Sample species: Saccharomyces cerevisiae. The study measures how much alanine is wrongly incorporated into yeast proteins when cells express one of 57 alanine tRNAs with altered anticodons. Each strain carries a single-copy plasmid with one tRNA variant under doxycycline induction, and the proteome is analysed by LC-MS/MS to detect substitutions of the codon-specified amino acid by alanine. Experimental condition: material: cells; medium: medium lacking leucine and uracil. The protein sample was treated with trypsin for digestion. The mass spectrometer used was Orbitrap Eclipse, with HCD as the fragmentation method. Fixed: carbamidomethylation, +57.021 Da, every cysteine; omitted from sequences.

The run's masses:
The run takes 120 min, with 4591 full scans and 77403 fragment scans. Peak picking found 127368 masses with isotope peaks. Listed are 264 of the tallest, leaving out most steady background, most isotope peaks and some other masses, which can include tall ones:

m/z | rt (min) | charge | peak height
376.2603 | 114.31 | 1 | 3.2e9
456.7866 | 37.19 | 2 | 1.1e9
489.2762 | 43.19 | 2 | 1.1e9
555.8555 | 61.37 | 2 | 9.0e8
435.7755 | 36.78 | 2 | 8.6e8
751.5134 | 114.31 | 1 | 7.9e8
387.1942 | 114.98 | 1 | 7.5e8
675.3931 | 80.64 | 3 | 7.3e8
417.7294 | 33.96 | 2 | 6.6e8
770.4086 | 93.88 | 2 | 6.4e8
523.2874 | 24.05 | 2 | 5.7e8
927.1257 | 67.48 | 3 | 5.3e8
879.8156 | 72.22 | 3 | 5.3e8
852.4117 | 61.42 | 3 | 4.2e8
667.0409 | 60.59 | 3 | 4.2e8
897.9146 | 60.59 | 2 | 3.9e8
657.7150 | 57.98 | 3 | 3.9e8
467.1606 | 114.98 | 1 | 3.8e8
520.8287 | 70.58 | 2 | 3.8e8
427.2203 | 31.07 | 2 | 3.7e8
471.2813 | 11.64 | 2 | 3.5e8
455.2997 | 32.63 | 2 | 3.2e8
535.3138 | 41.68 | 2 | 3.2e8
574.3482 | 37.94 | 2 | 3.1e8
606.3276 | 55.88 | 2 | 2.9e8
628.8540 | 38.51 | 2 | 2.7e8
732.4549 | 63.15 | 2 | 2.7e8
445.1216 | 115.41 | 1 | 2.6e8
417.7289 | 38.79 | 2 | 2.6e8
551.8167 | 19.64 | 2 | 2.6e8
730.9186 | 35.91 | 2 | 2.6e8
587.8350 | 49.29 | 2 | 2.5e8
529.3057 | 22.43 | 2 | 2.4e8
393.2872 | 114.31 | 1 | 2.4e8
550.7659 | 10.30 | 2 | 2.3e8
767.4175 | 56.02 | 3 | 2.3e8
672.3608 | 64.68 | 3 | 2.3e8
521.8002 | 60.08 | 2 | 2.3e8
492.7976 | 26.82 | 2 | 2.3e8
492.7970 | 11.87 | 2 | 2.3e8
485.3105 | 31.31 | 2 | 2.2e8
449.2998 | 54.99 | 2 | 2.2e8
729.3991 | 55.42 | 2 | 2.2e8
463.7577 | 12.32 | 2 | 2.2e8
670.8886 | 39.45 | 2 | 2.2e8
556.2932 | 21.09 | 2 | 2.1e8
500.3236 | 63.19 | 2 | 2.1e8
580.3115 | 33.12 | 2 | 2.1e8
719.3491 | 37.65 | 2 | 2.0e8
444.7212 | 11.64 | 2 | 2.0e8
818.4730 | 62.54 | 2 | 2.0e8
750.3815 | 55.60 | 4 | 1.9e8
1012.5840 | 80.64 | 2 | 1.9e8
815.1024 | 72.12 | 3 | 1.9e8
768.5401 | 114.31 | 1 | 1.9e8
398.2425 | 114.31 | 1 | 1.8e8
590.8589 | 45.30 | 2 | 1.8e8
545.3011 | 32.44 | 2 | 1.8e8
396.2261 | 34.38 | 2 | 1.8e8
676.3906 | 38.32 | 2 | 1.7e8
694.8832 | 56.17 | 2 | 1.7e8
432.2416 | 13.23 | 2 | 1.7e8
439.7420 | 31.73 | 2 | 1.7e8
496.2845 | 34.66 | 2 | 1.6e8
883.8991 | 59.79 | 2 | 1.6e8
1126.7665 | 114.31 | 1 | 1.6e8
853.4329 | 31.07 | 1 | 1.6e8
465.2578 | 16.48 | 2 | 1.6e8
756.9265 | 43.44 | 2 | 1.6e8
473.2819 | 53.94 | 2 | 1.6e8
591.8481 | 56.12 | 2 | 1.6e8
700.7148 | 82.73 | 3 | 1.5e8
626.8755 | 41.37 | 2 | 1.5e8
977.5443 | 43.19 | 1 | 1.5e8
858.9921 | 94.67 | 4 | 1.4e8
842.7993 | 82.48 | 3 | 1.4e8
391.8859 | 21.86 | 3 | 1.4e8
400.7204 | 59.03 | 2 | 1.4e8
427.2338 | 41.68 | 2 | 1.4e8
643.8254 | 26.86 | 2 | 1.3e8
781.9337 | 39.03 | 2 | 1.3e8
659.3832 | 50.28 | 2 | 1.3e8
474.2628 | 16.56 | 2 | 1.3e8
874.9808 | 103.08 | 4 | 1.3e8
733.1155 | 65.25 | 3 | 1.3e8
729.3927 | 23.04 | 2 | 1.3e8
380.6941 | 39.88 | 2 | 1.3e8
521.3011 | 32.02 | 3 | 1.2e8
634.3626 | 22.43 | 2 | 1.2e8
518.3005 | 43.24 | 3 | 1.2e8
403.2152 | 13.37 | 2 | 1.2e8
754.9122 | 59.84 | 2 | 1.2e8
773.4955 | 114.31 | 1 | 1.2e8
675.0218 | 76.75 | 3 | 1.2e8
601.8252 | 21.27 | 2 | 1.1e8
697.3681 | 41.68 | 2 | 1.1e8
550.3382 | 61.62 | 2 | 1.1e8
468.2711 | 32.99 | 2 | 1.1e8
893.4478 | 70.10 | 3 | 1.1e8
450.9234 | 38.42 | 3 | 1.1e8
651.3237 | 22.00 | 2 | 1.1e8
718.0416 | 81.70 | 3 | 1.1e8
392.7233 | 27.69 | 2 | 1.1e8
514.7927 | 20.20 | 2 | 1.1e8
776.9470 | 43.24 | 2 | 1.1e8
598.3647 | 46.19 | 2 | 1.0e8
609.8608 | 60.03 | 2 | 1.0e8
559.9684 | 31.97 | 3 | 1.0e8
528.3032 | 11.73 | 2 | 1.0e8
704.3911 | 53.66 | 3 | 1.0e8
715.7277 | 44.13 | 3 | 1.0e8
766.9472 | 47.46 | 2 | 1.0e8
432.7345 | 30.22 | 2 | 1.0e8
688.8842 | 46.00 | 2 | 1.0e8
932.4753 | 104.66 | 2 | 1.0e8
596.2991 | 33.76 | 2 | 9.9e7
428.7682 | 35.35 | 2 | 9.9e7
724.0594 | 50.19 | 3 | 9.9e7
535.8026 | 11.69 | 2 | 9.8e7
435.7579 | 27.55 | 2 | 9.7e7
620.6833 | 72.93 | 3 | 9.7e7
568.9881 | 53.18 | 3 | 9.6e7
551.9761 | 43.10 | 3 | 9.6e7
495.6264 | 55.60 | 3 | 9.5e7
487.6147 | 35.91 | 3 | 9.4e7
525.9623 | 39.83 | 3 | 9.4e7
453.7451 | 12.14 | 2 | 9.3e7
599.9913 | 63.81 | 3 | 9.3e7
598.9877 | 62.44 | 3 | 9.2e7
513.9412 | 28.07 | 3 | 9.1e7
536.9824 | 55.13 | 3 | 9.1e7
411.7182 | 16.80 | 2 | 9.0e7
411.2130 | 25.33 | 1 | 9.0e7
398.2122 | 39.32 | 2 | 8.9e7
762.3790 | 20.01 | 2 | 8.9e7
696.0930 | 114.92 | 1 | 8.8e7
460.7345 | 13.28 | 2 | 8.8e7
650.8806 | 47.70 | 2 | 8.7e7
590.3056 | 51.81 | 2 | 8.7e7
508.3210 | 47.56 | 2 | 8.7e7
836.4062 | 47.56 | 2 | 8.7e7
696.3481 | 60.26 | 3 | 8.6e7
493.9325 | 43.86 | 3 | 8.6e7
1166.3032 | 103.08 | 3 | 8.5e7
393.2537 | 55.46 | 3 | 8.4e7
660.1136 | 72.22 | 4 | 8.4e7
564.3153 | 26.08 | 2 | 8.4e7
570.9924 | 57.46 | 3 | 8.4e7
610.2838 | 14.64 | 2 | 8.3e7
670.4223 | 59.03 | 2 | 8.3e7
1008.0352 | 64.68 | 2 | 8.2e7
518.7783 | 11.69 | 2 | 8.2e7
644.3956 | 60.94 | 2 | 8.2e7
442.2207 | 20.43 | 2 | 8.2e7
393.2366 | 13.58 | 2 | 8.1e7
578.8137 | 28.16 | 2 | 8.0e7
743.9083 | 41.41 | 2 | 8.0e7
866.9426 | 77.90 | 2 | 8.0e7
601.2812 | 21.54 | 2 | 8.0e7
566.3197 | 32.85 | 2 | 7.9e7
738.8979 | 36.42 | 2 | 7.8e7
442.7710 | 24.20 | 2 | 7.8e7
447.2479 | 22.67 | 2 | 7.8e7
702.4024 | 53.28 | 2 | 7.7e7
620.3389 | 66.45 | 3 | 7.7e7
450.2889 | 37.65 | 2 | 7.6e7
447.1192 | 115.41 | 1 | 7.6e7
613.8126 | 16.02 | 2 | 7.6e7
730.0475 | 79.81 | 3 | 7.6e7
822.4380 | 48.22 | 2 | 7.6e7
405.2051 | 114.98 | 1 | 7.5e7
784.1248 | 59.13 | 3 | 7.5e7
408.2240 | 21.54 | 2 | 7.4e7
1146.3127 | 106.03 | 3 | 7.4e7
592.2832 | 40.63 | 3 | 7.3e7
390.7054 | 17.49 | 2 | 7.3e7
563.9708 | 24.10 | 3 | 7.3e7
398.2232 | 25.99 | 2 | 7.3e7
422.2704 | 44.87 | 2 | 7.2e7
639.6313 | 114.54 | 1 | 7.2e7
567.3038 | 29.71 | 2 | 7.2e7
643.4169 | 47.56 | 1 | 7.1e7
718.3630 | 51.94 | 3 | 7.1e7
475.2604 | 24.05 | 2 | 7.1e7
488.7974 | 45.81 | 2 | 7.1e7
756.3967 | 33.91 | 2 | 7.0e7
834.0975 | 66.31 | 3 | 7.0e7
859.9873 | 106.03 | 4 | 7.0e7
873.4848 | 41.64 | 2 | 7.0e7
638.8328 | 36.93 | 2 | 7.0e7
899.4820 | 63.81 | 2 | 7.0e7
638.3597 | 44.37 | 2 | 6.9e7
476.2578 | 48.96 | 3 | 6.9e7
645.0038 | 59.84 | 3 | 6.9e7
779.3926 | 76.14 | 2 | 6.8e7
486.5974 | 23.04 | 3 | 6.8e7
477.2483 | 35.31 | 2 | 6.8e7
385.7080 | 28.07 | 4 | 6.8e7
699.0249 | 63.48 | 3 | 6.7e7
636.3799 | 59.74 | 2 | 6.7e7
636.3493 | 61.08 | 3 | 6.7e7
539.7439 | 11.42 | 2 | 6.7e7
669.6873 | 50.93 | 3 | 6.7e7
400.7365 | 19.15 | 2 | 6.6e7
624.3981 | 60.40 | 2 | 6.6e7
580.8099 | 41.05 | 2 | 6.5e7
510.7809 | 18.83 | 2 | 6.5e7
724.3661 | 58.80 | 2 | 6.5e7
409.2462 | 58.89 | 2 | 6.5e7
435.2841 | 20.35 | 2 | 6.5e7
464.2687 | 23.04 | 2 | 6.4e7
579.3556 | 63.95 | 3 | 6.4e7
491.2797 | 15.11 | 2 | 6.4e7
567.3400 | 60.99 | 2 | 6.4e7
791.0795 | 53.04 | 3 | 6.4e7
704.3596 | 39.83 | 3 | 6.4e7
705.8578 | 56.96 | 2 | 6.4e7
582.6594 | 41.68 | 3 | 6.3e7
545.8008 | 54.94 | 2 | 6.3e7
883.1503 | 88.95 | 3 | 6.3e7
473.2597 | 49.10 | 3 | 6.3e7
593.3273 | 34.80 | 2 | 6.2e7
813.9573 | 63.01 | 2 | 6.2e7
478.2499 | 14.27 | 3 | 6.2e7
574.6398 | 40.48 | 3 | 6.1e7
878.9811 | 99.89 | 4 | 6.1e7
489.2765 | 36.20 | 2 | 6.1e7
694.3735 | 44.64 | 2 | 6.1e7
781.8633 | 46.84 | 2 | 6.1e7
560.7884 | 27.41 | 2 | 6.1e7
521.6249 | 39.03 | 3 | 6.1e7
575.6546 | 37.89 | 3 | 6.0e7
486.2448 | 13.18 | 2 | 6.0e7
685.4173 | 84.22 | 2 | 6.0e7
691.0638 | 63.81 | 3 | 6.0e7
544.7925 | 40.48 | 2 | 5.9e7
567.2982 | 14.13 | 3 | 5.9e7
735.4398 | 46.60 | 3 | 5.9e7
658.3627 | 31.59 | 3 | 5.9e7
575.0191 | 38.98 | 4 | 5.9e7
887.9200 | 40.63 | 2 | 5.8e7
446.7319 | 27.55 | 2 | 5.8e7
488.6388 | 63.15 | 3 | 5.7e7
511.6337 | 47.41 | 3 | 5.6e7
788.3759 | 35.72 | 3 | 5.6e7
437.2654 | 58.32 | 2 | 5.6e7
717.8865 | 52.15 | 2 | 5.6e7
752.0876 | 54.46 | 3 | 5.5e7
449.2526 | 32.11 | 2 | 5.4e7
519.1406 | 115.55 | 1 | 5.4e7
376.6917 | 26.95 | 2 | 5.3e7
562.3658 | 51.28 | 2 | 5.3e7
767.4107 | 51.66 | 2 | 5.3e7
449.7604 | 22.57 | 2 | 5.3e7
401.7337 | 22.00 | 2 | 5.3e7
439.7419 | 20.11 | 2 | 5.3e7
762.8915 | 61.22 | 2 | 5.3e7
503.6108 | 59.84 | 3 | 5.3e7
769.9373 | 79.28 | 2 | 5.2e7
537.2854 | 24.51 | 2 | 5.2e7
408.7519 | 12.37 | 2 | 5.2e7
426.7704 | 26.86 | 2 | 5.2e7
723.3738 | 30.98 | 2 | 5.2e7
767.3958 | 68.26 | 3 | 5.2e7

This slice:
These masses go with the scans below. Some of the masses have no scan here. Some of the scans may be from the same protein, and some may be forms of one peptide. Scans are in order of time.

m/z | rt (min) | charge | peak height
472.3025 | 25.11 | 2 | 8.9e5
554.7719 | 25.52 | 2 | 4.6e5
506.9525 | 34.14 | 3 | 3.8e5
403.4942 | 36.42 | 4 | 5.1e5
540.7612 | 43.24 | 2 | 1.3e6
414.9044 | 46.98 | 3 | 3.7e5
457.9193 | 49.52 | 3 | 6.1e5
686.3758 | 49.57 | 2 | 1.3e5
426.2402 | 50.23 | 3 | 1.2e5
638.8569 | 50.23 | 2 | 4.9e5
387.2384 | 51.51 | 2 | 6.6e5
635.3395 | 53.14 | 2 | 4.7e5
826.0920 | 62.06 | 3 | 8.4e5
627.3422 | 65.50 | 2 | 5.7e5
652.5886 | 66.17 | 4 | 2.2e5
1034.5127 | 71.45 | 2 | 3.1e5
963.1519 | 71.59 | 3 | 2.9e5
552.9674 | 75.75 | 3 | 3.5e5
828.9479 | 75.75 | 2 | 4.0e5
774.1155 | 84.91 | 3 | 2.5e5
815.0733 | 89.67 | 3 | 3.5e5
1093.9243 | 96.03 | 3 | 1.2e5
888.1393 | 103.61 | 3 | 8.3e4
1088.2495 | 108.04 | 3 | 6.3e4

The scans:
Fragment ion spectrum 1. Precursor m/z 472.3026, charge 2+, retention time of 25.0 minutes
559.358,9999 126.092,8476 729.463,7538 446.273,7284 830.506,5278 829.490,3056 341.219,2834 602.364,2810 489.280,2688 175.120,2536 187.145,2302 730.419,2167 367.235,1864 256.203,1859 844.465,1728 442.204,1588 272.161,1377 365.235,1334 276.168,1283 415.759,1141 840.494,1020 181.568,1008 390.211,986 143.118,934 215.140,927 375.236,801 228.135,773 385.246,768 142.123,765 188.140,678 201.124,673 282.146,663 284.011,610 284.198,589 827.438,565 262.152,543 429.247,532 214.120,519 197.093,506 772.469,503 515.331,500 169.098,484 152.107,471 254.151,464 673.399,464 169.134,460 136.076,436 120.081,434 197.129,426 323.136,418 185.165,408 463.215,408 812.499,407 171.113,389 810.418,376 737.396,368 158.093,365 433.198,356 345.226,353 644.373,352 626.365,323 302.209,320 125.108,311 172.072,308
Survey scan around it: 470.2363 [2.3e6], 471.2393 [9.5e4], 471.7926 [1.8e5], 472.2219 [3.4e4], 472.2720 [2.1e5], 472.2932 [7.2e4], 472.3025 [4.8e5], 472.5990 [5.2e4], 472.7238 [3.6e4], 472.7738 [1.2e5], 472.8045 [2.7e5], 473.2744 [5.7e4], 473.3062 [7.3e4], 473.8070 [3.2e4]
Labelled peaks: y4 (559.358); imm(K(ac)-NH3) (126.092); y5 (729.463); y3 (446.273); y6 (830.506); y1 (175.120); a2 (187.145); b3-H2O (367.235); int. K(ac)I-CO (256.203); int. TK(ac) (272.161); y5++ (365.235); y2 (276.168); y6++ (415.759); imm(K(ac)) (143.118); b2 (215.140); b3 (385.246); int. K(ac)I (284.198); y3-NH3 (429.247); int. TK(ac)-H2O (254.151); b2-H2O (197.129); y6-H2O (812.499); y1-NH3 (158.093)
Match: LTK(ac)IK(ac)TR
Estimated confidence: 90%
Source protein: Man(5)GlcNAc(2)-PP-dolichol translocation protein RFT1 (RFT1, P38206)

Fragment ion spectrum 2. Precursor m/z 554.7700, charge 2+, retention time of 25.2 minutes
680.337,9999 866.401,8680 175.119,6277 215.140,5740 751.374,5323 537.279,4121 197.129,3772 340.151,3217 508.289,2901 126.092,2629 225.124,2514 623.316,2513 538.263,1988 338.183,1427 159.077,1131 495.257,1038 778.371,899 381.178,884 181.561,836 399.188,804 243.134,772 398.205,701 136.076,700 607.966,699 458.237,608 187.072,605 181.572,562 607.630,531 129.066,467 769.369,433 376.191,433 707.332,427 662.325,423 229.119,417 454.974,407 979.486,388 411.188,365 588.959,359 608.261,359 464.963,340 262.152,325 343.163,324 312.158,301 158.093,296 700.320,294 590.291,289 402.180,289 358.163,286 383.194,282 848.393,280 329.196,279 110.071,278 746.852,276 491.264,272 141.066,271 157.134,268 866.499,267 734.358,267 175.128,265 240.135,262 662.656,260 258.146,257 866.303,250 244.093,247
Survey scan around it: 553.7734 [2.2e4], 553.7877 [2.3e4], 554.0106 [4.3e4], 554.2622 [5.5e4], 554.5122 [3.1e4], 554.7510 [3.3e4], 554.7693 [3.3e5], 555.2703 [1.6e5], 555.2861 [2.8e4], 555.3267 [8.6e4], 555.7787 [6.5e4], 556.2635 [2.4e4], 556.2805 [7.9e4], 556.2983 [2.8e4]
Labelled peaks: y5 (680.337); y7 (866.401); y1 (175.119); a2 (215.140); y6 (751.374); b3-H2O (340.151); y3 (508.289); imm(K(ac)-NH3) (126.092); b2-H2O (225.124); y4 (623.316); y2 (338.183); int. DA-CO (159.077); b2 (243.134); imm(Y) (136.076); int. DA (187.072); int. AG (129.066); y6++ (376.191); y5-H2O (662.325); int. LD (229.119); y8 (979.486); b4-H2O (411.188); int. GDK(ac) (343.163); y4++ (312.158); y1-NH3 (158.093); b3 (358.163); y7-H2O (848.393); y3-NH3 (491.264); int. DAG (244.093)
Match: ELDAGDK(ac)YR
Estimated confidence: 99%
Source protein: Killer toxin-resistance protein 5 (KRE5, P22023)

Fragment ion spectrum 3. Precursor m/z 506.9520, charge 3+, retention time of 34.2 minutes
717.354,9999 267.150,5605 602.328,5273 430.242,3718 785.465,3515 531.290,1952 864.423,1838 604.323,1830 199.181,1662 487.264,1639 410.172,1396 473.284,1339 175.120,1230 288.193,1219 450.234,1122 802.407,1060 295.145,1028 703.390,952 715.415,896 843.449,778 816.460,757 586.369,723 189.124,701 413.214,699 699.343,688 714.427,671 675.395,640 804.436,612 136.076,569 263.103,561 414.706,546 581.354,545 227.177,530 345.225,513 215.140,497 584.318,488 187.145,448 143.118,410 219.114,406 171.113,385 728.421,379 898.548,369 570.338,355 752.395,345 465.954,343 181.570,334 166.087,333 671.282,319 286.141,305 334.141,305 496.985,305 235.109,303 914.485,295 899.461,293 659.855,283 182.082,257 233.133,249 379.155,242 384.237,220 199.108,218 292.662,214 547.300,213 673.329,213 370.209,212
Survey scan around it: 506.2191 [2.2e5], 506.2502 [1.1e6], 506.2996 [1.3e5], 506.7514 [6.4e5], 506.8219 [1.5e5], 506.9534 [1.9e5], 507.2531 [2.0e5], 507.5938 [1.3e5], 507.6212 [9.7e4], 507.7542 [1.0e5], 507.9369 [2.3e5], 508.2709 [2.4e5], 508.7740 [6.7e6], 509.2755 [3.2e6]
Labelled peaks: y4 (602.328); b5 (604.323); y3 (473.284); y1 (175.120); b6 (703.390); y5 (715.415); y6 (816.460); a6 (675.395); b7 (804.436); imm(Y) (136.076); y2 (345.225); y4-H2O (584.318); imm(K(ac)) (143.118); b3 (384.237); y4-H2O++ (292.662); b4 (547.300)
Match: RQVYGVTLEQK(ac)R
Estimated confidence: 99%
Source protein: Bifunctional purine biosynthesis protein ADE17 (ADE17, P38009)
Further peaks fit a co-eluting peptide: FFDATPTGR [z=2] - b2 (295.145); b3 (410.172); y4 (430.242); y5 (531.290); y7 (717.354); y8 (864.423)

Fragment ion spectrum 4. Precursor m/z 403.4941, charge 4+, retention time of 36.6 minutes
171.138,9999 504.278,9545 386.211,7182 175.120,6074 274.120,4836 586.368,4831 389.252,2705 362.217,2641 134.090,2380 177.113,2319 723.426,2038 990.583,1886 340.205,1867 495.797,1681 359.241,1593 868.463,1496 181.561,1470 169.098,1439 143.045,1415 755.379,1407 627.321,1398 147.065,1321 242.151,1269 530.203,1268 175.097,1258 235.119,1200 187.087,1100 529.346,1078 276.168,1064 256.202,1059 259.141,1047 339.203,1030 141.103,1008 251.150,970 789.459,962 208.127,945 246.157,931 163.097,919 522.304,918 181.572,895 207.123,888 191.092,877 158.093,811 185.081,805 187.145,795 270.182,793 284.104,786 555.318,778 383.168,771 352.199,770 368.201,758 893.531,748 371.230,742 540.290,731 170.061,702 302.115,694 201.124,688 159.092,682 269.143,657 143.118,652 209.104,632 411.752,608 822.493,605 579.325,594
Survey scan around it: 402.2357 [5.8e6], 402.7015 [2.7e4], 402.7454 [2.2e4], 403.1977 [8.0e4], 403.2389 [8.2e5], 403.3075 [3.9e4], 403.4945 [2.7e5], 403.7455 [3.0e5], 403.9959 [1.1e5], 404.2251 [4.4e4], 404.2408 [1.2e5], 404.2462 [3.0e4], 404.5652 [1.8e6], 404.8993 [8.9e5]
Labelled peaks: y1 (175.120); y6 (586.368); y7++ (362.217); b3-H2O++ (177.113); y7 (723.426); y10 (990.583); y10++ (495.797); y3 (359.241); y5 (529.346); b7 (789.459); y2 (246.157); int. K(ac)TLH (522.304); y1-NH3 (158.093); b2 (270.182); int. TLH (352.199); y9 (893.531); b3 (371.230); imm(K(ac)) (143.118); y8++ (411.752); y8 (822.493)
Match: VK(ac)TLHPAVHGGILAR
Estimated confidence: 95%
Source protein: Bifunctional purine biosynthesis protein ADE17 (ADE17, P38009)

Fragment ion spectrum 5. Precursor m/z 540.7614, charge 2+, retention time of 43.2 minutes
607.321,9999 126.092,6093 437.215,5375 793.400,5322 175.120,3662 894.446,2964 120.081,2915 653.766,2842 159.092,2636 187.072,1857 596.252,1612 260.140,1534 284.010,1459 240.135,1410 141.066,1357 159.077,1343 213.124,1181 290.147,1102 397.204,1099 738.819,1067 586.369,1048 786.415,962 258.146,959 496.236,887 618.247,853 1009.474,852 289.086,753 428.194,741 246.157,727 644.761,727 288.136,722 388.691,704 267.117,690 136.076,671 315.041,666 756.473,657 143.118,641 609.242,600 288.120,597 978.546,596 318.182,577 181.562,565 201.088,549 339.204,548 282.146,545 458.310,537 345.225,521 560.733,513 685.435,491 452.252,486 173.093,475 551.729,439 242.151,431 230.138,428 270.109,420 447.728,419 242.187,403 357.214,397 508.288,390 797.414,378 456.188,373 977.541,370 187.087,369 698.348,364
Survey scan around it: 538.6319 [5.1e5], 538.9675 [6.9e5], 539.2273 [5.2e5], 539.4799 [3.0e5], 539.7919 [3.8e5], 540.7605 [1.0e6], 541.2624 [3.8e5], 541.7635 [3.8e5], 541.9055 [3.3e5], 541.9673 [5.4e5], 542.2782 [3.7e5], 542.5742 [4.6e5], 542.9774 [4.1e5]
Labelled peaks: y4 (607.321); imm(K(ac)-NH3) (126.092); y3 (437.215); y5 (793.400); y1 (175.120); y6 (894.446); imm(F) (120.081); imm(W) (159.092); b2 (187.072); int. TW-CO (260.140); a2 (159.077); y2 (290.147); y5++ (397.204); y7-H2O++ (496.236); y7 (1009.474); int. TW (288.136); y5-NH3++ (388.691); imm(K(ac)) (143.118); b3 (288.120); int. K(ac)F (318.182); b3-H2O (270.109); y6++ (447.728); b4-H2O (456.188)
Match: ADTWK(ac)FDR
Estimated confidence: 99%
Source protein: Proteasome activator BLM10 (BLM10, P43583)

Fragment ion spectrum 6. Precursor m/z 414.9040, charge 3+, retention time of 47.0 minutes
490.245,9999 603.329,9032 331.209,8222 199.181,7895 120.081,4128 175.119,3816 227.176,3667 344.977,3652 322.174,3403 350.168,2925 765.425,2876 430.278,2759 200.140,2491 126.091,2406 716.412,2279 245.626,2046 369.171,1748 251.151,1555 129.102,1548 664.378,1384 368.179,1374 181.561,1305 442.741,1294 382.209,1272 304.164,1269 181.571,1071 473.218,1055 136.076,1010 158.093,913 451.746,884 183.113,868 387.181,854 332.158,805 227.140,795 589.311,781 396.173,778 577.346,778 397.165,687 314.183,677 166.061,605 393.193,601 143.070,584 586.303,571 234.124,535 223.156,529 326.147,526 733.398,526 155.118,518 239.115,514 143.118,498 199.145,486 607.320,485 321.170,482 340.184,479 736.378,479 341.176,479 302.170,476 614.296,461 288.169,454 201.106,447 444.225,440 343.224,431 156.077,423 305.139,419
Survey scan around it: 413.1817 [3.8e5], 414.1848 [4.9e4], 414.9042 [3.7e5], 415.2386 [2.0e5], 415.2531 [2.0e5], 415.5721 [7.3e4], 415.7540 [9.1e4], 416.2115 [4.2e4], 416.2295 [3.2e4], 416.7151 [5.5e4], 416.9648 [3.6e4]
Labelled peaks: y3 (331.209); imm(F) (120.081); y1 (175.119); y7 (765.425); y4 (430.278); a2 (200.140); y6 (664.378); y8-H2O++ (442.741); int. FVG (304.164); int. HTSF (473.218); y1-NH3 (158.093); y8++ (451.746); y5 (577.346); y3-NH3 (314.183); int. HTS (326.147)
Match: NLLHTSFVGVR
Estimated confidence: 99%
Source protein: Killer toxin-resistance protein 5 (KRE5, P22023)

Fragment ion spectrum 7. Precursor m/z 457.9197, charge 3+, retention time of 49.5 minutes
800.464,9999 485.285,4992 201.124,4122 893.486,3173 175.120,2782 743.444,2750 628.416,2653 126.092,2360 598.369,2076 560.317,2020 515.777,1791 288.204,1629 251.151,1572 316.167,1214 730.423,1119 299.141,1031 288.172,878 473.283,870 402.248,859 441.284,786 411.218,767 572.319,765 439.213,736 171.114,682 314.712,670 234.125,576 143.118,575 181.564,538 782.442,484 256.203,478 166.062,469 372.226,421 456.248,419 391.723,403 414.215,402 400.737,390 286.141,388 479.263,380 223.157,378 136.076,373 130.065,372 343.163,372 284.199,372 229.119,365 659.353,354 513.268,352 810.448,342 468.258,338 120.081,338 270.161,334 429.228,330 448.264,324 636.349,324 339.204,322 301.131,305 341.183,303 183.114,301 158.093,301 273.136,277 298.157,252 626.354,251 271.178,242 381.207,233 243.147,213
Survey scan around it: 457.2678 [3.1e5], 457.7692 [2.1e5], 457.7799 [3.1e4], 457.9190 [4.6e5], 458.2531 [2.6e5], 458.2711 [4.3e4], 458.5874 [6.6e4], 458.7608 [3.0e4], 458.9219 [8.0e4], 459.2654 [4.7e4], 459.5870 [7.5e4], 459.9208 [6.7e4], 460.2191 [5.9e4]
Labelled peaks: a2 (201.124); y7 (893.486); y1 (175.120); imm(K(ac)-NH3) (126.092); y5 (560.317); y8++ (515.777); y2 (288.204); y6 (730.423); y4 (473.283); y3 (402.248); y9++ (572.319); imm(K(ac)) (143.118); int. LHY (414.215); b4 (479.263); imm(Y) (136.076); b2 (229.119); y1-NH3 (158.093); y2-NH3 (271.178)
Match: DLLHYK(ac)SANLR
Estimated confidence: 99%
Source protein: Killer toxin-resistance protein 5 (KRE5, P22023)

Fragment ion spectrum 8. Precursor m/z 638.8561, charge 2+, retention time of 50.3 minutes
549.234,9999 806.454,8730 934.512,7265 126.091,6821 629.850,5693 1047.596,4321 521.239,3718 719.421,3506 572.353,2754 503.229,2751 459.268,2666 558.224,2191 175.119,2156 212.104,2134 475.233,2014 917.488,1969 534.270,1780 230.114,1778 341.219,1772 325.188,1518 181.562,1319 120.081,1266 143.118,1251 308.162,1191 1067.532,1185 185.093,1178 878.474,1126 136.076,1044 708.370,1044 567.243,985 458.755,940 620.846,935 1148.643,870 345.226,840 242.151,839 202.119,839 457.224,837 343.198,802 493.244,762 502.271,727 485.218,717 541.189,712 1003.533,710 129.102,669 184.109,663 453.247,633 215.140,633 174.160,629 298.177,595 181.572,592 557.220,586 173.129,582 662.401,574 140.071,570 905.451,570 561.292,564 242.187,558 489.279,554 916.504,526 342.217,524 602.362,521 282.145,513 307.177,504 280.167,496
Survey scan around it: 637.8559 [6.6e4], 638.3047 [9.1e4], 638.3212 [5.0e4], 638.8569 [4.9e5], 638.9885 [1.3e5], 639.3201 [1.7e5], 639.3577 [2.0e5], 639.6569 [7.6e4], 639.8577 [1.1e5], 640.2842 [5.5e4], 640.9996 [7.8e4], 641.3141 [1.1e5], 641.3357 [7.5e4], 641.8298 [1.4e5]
Labelled peaks: y6 (806.454); y7 (934.512); imm(K(ac)-NH3) (126.091); p-H2O++ (629.850); y8 (1047.596); y5 (719.421); y4 (572.353); y3 (459.268); y1 (175.119); b2-H2O (212.104); y7-NH3 (917.488); b2 (230.114); b3-H2O (325.188); imm(F) (120.081); imm(K(ac)) (143.118); y7-H2O++ (458.755); y9 (1148.643); y2 (345.226); int. IQ (242.151); a2 (202.119); b3 (343.198); b4-H2O (453.247); int. TI (215.140); y7-H2O (916.504)
Match: QTIQSFINK(ac)R
Estimated confidence: 99%
Source protein: Man(5)GlcNAc(2)-PP-dolichol translocation protein RFT1 (RFT1, P38206)

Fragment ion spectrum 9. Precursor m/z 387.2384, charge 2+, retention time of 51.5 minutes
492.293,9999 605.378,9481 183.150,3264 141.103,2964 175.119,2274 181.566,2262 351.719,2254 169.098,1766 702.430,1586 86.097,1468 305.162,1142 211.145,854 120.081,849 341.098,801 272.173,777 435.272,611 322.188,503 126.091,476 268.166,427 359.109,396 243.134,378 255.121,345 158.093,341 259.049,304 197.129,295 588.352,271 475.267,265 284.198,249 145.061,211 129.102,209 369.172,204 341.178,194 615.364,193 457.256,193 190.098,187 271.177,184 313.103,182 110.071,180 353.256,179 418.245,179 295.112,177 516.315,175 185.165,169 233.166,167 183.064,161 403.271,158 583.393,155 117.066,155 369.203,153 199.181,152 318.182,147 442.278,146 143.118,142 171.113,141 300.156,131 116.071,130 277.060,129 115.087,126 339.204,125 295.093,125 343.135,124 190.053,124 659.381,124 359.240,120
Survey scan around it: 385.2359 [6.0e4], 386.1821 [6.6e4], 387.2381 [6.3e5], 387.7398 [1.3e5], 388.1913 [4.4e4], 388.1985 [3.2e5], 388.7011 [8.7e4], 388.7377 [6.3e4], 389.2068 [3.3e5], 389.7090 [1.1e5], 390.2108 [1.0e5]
Labelled peaks: y4 (492.293); y5 (605.378); int. PL-CO (183.150); a2 (141.103); y1 (175.119); y6++ (351.719); b2 (169.098); y6 (702.430); imm(L/I) (86.097); y2-NH3 (305.162); int. PL (211.145); imm(F) (120.081); y3 (435.272); y2 (322.188); int. PLG (268.166); y1-NH3 (158.093); y5-NH3 (588.352); y4-NH3 (475.267); int. LGL (284.198); y3-NH3 (418.245); int. GLF (318.182); int. LG-CO (143.118); int. LG (171.113); b4 (339.204)
Match: APLGLFR
Estimated confidence: 99%
Source protein: Killer toxin-resistance protein 5 (KRE5, P22023)

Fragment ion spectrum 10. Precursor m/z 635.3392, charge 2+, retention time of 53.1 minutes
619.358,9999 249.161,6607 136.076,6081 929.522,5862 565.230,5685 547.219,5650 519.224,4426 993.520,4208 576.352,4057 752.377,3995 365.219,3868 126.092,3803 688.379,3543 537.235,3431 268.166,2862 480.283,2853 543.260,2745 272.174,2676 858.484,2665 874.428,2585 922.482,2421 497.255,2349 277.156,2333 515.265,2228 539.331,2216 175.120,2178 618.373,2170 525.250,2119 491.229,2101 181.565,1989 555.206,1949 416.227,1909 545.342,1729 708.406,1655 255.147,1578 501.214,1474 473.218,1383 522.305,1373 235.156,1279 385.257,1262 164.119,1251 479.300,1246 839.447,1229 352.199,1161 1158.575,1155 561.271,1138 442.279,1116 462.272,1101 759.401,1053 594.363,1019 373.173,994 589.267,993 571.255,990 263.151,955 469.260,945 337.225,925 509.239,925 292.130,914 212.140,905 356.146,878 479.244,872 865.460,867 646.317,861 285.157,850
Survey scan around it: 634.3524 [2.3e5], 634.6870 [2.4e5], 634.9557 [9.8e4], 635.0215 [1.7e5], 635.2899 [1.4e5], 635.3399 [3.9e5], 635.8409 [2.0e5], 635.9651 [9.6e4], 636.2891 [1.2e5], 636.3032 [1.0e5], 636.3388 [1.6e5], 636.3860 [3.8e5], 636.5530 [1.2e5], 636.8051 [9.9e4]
Labelled peaks: a2 (249.161); imm(Y) (136.076); y9-CH4SO (929.522); y9 (993.520); y6 (752.377); y6-CH4SO (688.379); y8-CH4SO (858.484); y8 (922.482); b2 (277.156); y4-NH3 (515.265); y1 (175.120); y3 (385.257); int. YAG (292.130); y7 (865.460)
Match: LYAGLGYM(ox)PIR
Estimated confidence: 98%
Source protein: Proteasome activator BLM10 (BLM10, P43583)

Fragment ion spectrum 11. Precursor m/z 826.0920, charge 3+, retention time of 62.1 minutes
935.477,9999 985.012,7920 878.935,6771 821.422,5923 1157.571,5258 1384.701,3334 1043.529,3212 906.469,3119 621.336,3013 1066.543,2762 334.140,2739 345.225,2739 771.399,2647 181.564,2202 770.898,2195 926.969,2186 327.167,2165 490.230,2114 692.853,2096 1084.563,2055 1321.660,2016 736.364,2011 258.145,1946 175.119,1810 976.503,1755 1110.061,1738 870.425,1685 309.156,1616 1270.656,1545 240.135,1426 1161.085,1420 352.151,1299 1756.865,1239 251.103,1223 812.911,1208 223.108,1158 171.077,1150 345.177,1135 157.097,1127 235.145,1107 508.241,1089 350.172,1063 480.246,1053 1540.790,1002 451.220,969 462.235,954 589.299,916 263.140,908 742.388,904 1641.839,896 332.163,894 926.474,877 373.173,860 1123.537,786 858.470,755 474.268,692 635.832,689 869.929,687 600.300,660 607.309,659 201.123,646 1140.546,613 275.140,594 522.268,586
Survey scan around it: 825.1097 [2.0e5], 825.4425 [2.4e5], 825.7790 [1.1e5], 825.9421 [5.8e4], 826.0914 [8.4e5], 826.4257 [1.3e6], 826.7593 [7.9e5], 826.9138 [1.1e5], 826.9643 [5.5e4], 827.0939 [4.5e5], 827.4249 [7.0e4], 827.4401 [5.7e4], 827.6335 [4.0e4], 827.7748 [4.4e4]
Labelled peaks: y15++ (935.477); y16++ (985.012); y14++ (878.935); y13++ (821.422); y8 (1157.571); y10 (1384.701); y7 (1043.529); y6 (906.469); y4 (621.336); y17++ (1066.543); int. TSY-H2O (334.140); y2 (345.225); y12++ M+1 (771.399); y12++ (770.898); y15-NH3++ (926.969); b4-H2O (327.167); b5-H2O (490.230); y10++ (692.853); y5 (736.364); b3 (258.145); y1 (175.119); y16-NH3++ (976.503); y18++ (1110.061); y14-NH3++ (870.425); y9 (1270.656); b3-H2O (240.135); int. TSY (352.151); y14 (1756.865); int. SY (251.103); y13-NH3++ (812.911); int. SY-CO (223.108); b4 (345.177); b2 (157.097); int. YV-CO (235.145); b5 (508.241); int. SYV (350.172); a5 (480.246); y12 (1540.790); int. VTSY (451.220); b6-H2O (589.299); int. YV (263.140); y11++ (742.388); y13 (1641.839); int. SYV-H2O (332.163); y15-H2O++ (926.474); int. DTGV (373.173); y3 (474.268); y9++ (635.832); y14-H2O++ (869.929); b6 (607.309); int. VT (201.123); y8-NH3 (1140.546); y7++ (522.268)
Match: GVTSYVIDTGVNINHK(ac)DFEK(ac)R
Estimated confidence: 90%
Source protein: Cerevisin (PRB1, P09232)

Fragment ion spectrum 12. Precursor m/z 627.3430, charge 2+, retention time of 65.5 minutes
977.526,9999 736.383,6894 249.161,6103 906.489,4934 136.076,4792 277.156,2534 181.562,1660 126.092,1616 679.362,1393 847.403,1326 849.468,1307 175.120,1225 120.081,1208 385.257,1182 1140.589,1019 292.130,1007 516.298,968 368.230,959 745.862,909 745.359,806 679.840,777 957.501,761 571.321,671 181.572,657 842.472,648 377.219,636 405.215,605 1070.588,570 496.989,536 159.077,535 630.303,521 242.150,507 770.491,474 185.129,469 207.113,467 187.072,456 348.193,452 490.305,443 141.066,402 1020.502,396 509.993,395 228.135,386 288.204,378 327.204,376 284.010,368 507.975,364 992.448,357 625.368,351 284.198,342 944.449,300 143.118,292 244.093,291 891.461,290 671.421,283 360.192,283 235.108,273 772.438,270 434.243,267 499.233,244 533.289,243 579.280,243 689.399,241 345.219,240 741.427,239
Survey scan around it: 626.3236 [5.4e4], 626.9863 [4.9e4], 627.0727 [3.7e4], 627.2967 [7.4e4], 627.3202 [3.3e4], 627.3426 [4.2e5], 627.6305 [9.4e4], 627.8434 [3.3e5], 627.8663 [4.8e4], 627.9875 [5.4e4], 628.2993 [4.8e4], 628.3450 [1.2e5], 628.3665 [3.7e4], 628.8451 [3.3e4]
Compared with scan 10, the neutral mass is about 15.99 Da lighter. Shared peaks include scan 10's b2, y1 and y3. Moved by the same mass: scan 10's y6 to 736.383, y7 to 849.468, y8 to 906.489, y9 to 977.526.
Labelled peaks: y9 (977.526); y6 (736.383); a2 (249.161); y8 (906.489); imm(Y) (136.076); b2 (277.156); y5 (679.362); y7 (849.468); y1 (175.120); y3 (385.257); y10 (1140.589); int. YAG (292.130); y4 (516.298); y3-NH3 (368.230); a4 (377.219); b4 (405.215); int. AGL (242.150); int. YA-CO (207.113); b3 (348.193); int. GLG (228.135); y2 (288.204); int. YA (235.108)
Match: LYAGLGYMPIR
Estimated confidence: 99%
Source protein: Proteasome activator BLM10 (BLM10, P43583)

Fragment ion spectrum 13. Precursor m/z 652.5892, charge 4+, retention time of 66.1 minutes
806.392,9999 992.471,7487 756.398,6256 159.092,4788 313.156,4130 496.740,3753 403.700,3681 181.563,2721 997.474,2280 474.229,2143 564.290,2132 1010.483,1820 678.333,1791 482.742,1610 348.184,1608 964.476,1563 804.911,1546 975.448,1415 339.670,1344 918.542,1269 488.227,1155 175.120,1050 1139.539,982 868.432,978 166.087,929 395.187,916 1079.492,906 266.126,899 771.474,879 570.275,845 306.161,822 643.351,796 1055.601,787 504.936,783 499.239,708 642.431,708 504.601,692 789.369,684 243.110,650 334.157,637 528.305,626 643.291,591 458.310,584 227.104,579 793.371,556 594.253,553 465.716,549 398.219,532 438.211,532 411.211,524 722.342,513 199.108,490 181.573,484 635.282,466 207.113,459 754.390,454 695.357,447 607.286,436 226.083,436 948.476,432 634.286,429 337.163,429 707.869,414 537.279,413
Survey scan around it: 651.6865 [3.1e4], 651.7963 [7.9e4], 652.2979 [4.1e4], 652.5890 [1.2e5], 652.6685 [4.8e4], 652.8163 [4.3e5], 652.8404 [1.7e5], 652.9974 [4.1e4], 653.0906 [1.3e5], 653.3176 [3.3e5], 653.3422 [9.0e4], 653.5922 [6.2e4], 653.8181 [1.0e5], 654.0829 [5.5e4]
Labelled peaks: y12++ (756.398); b8 (997.474); y7 (918.542); y1 (175.120); b7 (868.432); y6 (771.474); y10++ (643.351); y8 (1055.601); y12+++ M+1 (504.936); b8++ (499.239); y5 (642.431); y12+++ (504.601); y8++ (528.305); y3 (458.310); int. PETEH (594.253); b3 (398.219); b6 (754.390); y11++ (707.869)
Match: FIHLDQNEVPETEHFEAIIK(ac)R
Estimated confidence: 99%
Source protein: Killer toxin-resistance protein 5 (KRE5, P22023)

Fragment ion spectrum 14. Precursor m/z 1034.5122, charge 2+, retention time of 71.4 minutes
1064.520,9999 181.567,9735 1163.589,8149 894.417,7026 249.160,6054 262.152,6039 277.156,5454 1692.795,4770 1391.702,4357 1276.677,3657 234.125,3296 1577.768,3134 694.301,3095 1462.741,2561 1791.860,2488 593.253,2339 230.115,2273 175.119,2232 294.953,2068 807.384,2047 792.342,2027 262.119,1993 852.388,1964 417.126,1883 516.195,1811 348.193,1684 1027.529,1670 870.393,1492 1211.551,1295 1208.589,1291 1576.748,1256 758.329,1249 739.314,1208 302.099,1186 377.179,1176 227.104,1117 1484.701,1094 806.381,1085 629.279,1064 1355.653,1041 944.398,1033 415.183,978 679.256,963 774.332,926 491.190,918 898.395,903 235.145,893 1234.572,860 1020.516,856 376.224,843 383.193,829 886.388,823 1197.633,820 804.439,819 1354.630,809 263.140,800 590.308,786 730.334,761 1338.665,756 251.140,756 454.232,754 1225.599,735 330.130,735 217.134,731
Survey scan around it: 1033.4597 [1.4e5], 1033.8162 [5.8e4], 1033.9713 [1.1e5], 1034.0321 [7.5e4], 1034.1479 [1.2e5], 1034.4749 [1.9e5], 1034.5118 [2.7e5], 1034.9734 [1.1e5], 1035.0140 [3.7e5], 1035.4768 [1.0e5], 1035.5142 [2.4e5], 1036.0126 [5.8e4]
Labelled peaks: y9 (1064.520); y10 (1163.589); y8 (894.417); a2 (249.160); y2 (262.152); b2 (277.156); y15 (1692.795); y12 (1391.702); y11 (1276.677); y14 (1577.768); y6 (694.301); y13 (1462.741); y16 (1791.860); y5 (593.253); y1 (175.119); y7 (807.384); b7 (792.342); int. DDAD (417.126); int. DDA (302.099); y3 (377.179); int. DADI (415.183); b7-H2O (774.332); int. YV-CO (235.145); b3 (376.224); int. YV (263.140); int. VDD (330.130)
Match: IYVDDADIVK(ac)SITSEDSR
Estimated confidence: 99%
Source protein: Killer toxin-resistance protein 5 (KRE5, P22023)

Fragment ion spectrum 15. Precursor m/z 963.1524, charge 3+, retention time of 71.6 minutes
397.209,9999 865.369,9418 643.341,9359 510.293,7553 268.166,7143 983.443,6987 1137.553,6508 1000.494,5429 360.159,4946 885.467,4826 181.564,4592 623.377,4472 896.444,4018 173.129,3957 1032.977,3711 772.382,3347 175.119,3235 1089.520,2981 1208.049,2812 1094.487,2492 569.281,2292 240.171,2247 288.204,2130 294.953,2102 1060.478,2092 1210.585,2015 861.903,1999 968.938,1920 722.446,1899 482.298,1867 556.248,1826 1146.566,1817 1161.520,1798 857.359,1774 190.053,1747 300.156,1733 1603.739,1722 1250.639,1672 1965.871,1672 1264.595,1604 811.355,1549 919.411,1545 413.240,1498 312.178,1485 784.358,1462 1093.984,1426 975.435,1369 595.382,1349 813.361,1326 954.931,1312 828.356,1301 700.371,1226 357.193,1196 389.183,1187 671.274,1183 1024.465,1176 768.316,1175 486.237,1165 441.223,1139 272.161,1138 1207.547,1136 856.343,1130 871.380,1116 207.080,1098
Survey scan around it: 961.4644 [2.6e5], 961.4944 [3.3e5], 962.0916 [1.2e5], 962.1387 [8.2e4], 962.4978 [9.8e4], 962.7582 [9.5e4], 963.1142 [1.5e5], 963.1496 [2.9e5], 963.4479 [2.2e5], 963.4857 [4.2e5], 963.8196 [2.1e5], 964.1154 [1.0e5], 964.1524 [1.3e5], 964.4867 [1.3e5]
Labelled peaks: int. PK(ac)E (397.209); y5 (643.341); int. PK(ac)EI (510.293); y17++ (983.443); y9 (1137.553); y8 (1000.494); y7 (885.467); int. PK(ac)EIL (623.377); y23+++ (896.444); a2 (173.129); y18++ (1032.977); y6 (772.382); y1 (175.119); y19++ (1089.520); y9++ (569.281); y2 (288.204); y21++ (1210.585); y14++ (861.903); int. PK(ac)EILV (722.446); y10 (1250.639); y17 (1965.871); y15++ (919.411); int. K(ac)EI (413.240); y16++ (954.931); y18-NH3++ (1024.465)
Match: TVPK(ac)EILVGADNDDQLHDLEPEELR
Estimated confidence: 99%
Source protein: Killer toxin-resistance protein 5 (KRE5, P22023)

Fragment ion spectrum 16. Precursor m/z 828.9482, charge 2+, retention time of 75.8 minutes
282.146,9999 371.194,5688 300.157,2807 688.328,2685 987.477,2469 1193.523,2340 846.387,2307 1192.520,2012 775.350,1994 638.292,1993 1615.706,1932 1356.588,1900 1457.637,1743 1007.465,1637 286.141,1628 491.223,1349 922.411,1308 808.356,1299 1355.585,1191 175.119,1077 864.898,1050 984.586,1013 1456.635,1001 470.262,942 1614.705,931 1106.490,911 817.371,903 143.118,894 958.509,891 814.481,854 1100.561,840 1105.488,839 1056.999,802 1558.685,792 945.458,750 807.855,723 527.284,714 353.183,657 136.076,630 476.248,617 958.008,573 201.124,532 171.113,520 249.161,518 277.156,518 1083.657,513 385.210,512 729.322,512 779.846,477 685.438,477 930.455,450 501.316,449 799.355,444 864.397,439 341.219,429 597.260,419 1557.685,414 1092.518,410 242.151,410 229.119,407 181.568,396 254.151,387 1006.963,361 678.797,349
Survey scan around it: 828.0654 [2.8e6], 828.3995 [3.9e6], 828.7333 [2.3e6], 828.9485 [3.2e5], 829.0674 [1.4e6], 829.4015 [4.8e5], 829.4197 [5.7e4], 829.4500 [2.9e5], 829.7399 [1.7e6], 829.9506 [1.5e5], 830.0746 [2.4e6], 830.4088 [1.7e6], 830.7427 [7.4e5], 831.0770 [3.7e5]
Labelled peaks: y1 (175.119); y9 (984.586); imm(K(ac)) (143.118); y8 (814.481); y10 (1083.657); y7 (685.438); y5 (501.316)
Match: LEDSEVK(ac)EALGGLVR
Estimated confidence: 90%
Source protein: Killer toxin-resistance protein 5 (KRE5, P22023)

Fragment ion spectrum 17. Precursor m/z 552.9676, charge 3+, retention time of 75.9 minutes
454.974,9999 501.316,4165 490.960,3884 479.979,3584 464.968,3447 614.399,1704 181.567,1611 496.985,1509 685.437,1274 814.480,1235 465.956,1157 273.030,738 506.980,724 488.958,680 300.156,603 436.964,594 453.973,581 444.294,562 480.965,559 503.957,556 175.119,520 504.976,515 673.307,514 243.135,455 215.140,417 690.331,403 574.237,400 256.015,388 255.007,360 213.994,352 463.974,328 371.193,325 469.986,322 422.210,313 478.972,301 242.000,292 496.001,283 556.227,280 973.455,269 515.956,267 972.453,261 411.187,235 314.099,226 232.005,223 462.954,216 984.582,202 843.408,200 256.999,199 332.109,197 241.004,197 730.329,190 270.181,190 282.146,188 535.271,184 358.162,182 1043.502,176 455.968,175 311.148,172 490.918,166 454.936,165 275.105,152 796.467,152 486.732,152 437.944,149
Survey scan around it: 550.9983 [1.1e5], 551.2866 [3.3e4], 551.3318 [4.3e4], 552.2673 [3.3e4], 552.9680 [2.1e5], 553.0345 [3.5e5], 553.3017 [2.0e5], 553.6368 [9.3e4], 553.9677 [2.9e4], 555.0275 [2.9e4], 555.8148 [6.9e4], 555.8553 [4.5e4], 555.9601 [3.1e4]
Same neutral mass as scan 16, at another charge and at about the same time. Recurring here: that scan's y1, y5, y7, y8 and y9.
Labelled peaks: y5 (501.316); y6 (614.399); y7 (685.437); y8 (814.480); y4 (444.294); y1 (175.119); b6 (673.307); b2 (243.135); a2 (215.140); b5 (574.237); int. K(ac)EA (371.193); b7++ (422.210); b5-H2O (556.227); b8 M+1 (973.455); b8 (972.453); int. EDS-H2O (314.099); y9 (984.582); b7 (843.408); int. EDS (332.109); int. GLV (270.181); b3 (358.162); y8-H2O (796.467); b8++ (486.732)
Match: LEDSEVK(ac)EALGGLVR
Estimated confidence: 99%
Source protein: Killer toxin-resistance protein 5 (KRE5, P22023)

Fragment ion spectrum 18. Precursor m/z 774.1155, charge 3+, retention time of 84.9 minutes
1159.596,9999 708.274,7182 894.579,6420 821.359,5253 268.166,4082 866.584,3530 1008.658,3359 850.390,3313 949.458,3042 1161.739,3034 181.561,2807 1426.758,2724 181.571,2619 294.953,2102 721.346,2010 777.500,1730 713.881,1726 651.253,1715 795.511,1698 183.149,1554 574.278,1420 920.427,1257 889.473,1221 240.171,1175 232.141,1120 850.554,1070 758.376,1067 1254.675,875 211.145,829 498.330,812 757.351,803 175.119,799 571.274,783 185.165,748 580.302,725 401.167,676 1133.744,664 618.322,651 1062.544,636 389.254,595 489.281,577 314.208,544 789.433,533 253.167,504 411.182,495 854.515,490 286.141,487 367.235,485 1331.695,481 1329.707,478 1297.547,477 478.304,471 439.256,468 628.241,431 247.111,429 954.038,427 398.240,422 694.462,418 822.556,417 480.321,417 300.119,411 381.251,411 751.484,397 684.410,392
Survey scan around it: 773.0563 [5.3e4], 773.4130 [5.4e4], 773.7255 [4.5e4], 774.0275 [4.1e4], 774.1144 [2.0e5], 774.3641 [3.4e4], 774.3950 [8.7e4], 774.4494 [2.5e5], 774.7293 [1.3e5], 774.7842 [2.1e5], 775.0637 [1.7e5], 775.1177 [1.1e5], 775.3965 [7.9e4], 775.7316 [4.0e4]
Labelled peaks: none made
Match: not identified

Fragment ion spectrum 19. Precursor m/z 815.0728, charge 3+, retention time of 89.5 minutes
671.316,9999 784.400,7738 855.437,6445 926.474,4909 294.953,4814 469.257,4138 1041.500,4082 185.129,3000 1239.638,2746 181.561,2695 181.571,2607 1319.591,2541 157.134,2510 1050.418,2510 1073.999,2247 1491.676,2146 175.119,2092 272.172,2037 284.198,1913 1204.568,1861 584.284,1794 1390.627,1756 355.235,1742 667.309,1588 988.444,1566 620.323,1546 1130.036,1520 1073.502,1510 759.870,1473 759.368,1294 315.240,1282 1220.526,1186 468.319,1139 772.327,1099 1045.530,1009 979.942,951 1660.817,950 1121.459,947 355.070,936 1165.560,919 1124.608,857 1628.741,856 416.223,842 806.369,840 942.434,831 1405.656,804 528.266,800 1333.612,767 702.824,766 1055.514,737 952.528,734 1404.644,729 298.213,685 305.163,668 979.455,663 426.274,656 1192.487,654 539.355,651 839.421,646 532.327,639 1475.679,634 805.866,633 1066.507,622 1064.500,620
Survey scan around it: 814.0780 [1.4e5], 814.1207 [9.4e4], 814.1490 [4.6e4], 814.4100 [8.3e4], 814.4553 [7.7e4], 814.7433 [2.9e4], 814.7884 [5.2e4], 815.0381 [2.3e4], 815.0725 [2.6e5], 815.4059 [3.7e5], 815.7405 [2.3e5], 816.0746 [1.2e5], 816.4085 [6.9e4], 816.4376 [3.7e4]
Labelled peaks: y5 (671.316); y6 (784.400); y7 (855.437); y8 (926.474); y3 (469.257); y9 (1041.500); b2 (185.129); b11 (1239.638); y11 (1319.591); a2 (157.134); y18++ M+1 (1073.999); y13 (1491.676); y1 (175.119); int. LK(ac) (284.198); y10 (1204.568); y4 (584.284); y12 (1390.627); int. ALK(ac) (355.235); y17++ (988.444); b11++ (620.323); y19++ (1130.036); y18++ (1073.502); b13++ M+1 (759.870); b13++ (759.368); b4 (468.319); y17-NH3++ (979.942); y20++ (1165.560); b10 (1124.608); y14 (1628.741); y14-H2O++ M+1 (806.369); b8 (952.528); b3 (298.213); y2-NH3 (305.163); b18-NH3++ (979.455); int. ALK(ac)A (426.274); b5 (539.355); y14-H2O++ (805.866); y18-H2O++ (1064.500)
Match: LALK(ac)AFEHTADYDAAISDFFR
Estimated confidence: 99%
Source protein: Bifunctional purine biosynthesis protein ADE17 (ADE17, P38009)

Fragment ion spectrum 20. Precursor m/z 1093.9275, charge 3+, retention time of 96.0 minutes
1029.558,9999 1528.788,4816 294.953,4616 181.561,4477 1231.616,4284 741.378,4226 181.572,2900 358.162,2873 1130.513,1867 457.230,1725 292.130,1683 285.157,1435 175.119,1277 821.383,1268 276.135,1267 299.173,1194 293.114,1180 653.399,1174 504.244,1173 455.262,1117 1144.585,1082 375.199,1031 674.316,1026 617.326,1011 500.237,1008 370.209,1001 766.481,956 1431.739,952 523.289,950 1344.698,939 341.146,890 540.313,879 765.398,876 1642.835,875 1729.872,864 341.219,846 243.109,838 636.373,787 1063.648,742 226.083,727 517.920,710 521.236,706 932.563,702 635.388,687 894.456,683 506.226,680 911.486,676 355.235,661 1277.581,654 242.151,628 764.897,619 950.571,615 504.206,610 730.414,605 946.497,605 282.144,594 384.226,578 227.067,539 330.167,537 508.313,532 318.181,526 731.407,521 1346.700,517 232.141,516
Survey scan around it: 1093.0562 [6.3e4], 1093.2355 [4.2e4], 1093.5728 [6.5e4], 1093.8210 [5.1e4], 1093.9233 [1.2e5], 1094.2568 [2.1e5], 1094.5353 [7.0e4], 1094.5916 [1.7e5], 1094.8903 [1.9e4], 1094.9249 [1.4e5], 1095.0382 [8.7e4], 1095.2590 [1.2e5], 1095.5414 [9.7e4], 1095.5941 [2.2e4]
Labelled peaks: y9 (1029.558); y14 (1528.788); y11 (1231.616); y1 (175.119); b3 (299.173); b6 (653.399); y4 (504.244); int. LVQN (455.262); y10 (1144.585); y3 (375.199); y5 (617.326); int. PSISD (500.237); b4 (370.209); b7 (766.481); y13 (1431.739); b5-NH3 (523.289); y12 (1344.698); b5 (540.313); y14++ M+1 (765.398); y15 (1642.835); y16 (1729.872); int. VAK(ac) (341.219); int. QN (243.109); b6-NH3 (636.373); b10-H2O (1063.648); b6-H2O (635.388); int. AK(ac)L (355.235); int. AK(ac) (242.151); y14++ (764.897); b9-H2O (950.571); y6 (730.414); b3-NH3 (282.144)
Match: QAVAK(ac)LLTTLVQNQSNPSISDPTTLLEAER
Estimated confidence: 99%
Source protein: Proteasome activator BLM10 (BLM10, P43583)

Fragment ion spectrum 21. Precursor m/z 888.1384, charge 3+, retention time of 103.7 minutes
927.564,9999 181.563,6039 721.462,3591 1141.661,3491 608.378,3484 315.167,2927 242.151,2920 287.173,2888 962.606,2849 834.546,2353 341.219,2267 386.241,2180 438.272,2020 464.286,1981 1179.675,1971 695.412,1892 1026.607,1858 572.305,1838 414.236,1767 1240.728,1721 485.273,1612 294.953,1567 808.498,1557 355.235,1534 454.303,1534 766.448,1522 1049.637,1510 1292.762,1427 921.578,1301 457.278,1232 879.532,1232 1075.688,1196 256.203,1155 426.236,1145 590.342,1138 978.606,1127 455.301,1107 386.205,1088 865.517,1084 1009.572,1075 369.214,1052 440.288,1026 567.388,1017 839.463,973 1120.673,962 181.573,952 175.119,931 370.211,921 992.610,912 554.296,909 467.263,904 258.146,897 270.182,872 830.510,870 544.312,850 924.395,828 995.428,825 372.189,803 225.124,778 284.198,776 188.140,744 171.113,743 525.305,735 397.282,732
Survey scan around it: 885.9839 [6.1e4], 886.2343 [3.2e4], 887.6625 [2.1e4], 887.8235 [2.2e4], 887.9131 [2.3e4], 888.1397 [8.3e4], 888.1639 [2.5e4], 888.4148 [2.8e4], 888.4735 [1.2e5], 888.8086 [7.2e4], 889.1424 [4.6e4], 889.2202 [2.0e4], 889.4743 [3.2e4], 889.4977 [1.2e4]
Labelled peaks: y8 (927.564); y10 (1141.661); y8++ (464.286); y11 (1240.728); y1 (175.119); y7 (830.510); b8 (924.395); b9 (995.428)
Match: MSSFGDWIALSNIVDVPTAK(ac)IISR
Estimated confidence: 90%
Source protein: Bifunctional purine biosynthesis protein ADE17 (ADE17, P38009)

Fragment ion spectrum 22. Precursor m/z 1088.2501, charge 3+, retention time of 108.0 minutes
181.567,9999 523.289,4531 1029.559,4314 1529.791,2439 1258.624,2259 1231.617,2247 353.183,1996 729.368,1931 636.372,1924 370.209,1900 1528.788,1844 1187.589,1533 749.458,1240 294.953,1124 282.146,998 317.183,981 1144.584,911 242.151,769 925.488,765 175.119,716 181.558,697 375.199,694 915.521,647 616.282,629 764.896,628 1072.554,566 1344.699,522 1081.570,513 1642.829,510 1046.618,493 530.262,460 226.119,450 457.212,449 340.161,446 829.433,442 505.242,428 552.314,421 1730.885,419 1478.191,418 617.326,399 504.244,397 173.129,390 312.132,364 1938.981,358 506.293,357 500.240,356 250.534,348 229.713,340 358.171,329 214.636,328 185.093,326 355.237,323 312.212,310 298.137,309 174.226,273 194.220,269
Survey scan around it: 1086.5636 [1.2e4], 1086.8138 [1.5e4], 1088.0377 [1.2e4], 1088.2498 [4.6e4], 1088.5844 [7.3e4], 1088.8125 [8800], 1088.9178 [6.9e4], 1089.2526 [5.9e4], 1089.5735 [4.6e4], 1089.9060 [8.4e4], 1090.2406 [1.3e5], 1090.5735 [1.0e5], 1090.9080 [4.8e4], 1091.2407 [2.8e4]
Against scan 20, this peptide measures about 17.03 Da lighter. The peaks in common include scan 20's y5, y9, y10, y11, y12, y14, y14++ and y15. Moved by the same mass: scan 20's b3 to 282.146, b4 to 353.183, b5 to 523.289, b6 to 636.372, b7 to 749.458.
Labelled peaks: b5 (523.289); y9 (1029.559); y14 M+1 (1529.791); y11 (1231.617); b4 (353.183); b6 (636.372); y14 (1528.788); b7 (749.458); b3 (282.146); y10 (1144.584); int. AK(ac) (242.151); y1 (175.119); y3 (375.199); y14++ (764.896); y12 (1344.699); y15 (1642.829); b10-H2O (1046.618); y5 (617.326); y4 (504.244); y3-NH3 (358.171); int. PS (185.093); int. AK(ac)L (355.237)
Match: (pyro)-QAVAK(ac)LLTTLVQNQSNPSISDPTTLLEAER
Estimated confidence: 99%
Source protein: Proteasome activator BLM10 (BLM10, P43583)

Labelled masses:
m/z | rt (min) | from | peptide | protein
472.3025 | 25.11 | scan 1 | LTK(ac)IK(ac)TR | RFT1
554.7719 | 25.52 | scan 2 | ELDAGDK(ac)YR | KRE5
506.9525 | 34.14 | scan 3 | RQVYGVTLEQK(ac)R | ADE17
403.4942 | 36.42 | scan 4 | VK(ac)TLHPAVHGGILAR | ADE17
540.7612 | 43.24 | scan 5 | ADTWK(ac)FDR | BLM10
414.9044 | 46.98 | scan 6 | NLLHTSFVGVR | KRE5
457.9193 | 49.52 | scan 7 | DLLHYK(ac)SANLR | KRE5
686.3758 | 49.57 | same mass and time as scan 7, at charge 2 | DLLHYK(ac)SANLR | KRE5
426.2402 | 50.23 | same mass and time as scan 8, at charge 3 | QTIQSFINK(ac)R | RFT1
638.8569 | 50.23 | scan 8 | QTIQSFINK(ac)R | RFT1
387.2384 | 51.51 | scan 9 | APLGLFR | KRE5
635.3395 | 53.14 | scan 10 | LYAGLGYM(ox)PIR | BLM10
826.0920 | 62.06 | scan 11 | GVTSYVIDTGVNINHK(ac)DFEK(ac)R | PRB1
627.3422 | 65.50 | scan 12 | LYAGLGYMPIR | BLM10
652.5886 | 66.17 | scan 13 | FIHLDQNEVPETEHFEAIIK(ac)R | KRE5
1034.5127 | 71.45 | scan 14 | IYVDDADIVK(ac)SITSEDSR | KRE5
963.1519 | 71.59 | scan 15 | TVPK(ac)EILVGADNDDQLHDLEPEELR | KRE5
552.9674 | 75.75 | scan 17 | LEDSEVK(ac)EALGGLVR | KRE5
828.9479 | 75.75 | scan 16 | LEDSEVK(ac)EALGGLVR | KRE5
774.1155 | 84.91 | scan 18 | unknown | -
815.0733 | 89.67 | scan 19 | LALK(ac)AFEHTADYDAAISDFFR | ADE17
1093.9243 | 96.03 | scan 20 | QAVAK(ac)LLTTLVQNQSNPSISDPTTLLEAER | BLM10
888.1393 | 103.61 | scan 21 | MSSFGDWIALSNIVDVPTAK(ac)IISR | ADE17
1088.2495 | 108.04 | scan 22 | (pyro)-QAVAK(ac)LLTTLVQNQSNPSISDPTTLLEAER | BLM10

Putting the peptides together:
- Scans 1 and 8: 2 peptides of Man(5)GlcNAc(2)-PP-dolichol translocation protein RFT1 (RFT1, P38206). These scans cover residues 258-264 and 557-566 of its 574 residues.
- Scans 2, 6, 7, 9, 13, 14, 15, 16 and 17: 8 peptides of Killer toxin-resistance protein 5 (KRE5, P22023). These scans cover residues 244-268, 470-484, 616-626, 688-698, 778-798, 931-948, 1223-1229 and 1268-1276 of its 1365 residues.
- Scans 3, 4, 19 and 21: 4 peptides of Bifunctional purine biosynthesis protein ADE17 (ADE17, P38009). These scans cover residues 66-80, 173-193, 311-334 and 378-389 of its 592 residues.
- Scans 5, 10, 12, 20 and 22: 3 peptides of Proteasome activator BLM10 (BLM10, P43583). These scans cover residues 1799-1828, 1931-1941 and 2115-2122 of its 2143 residues.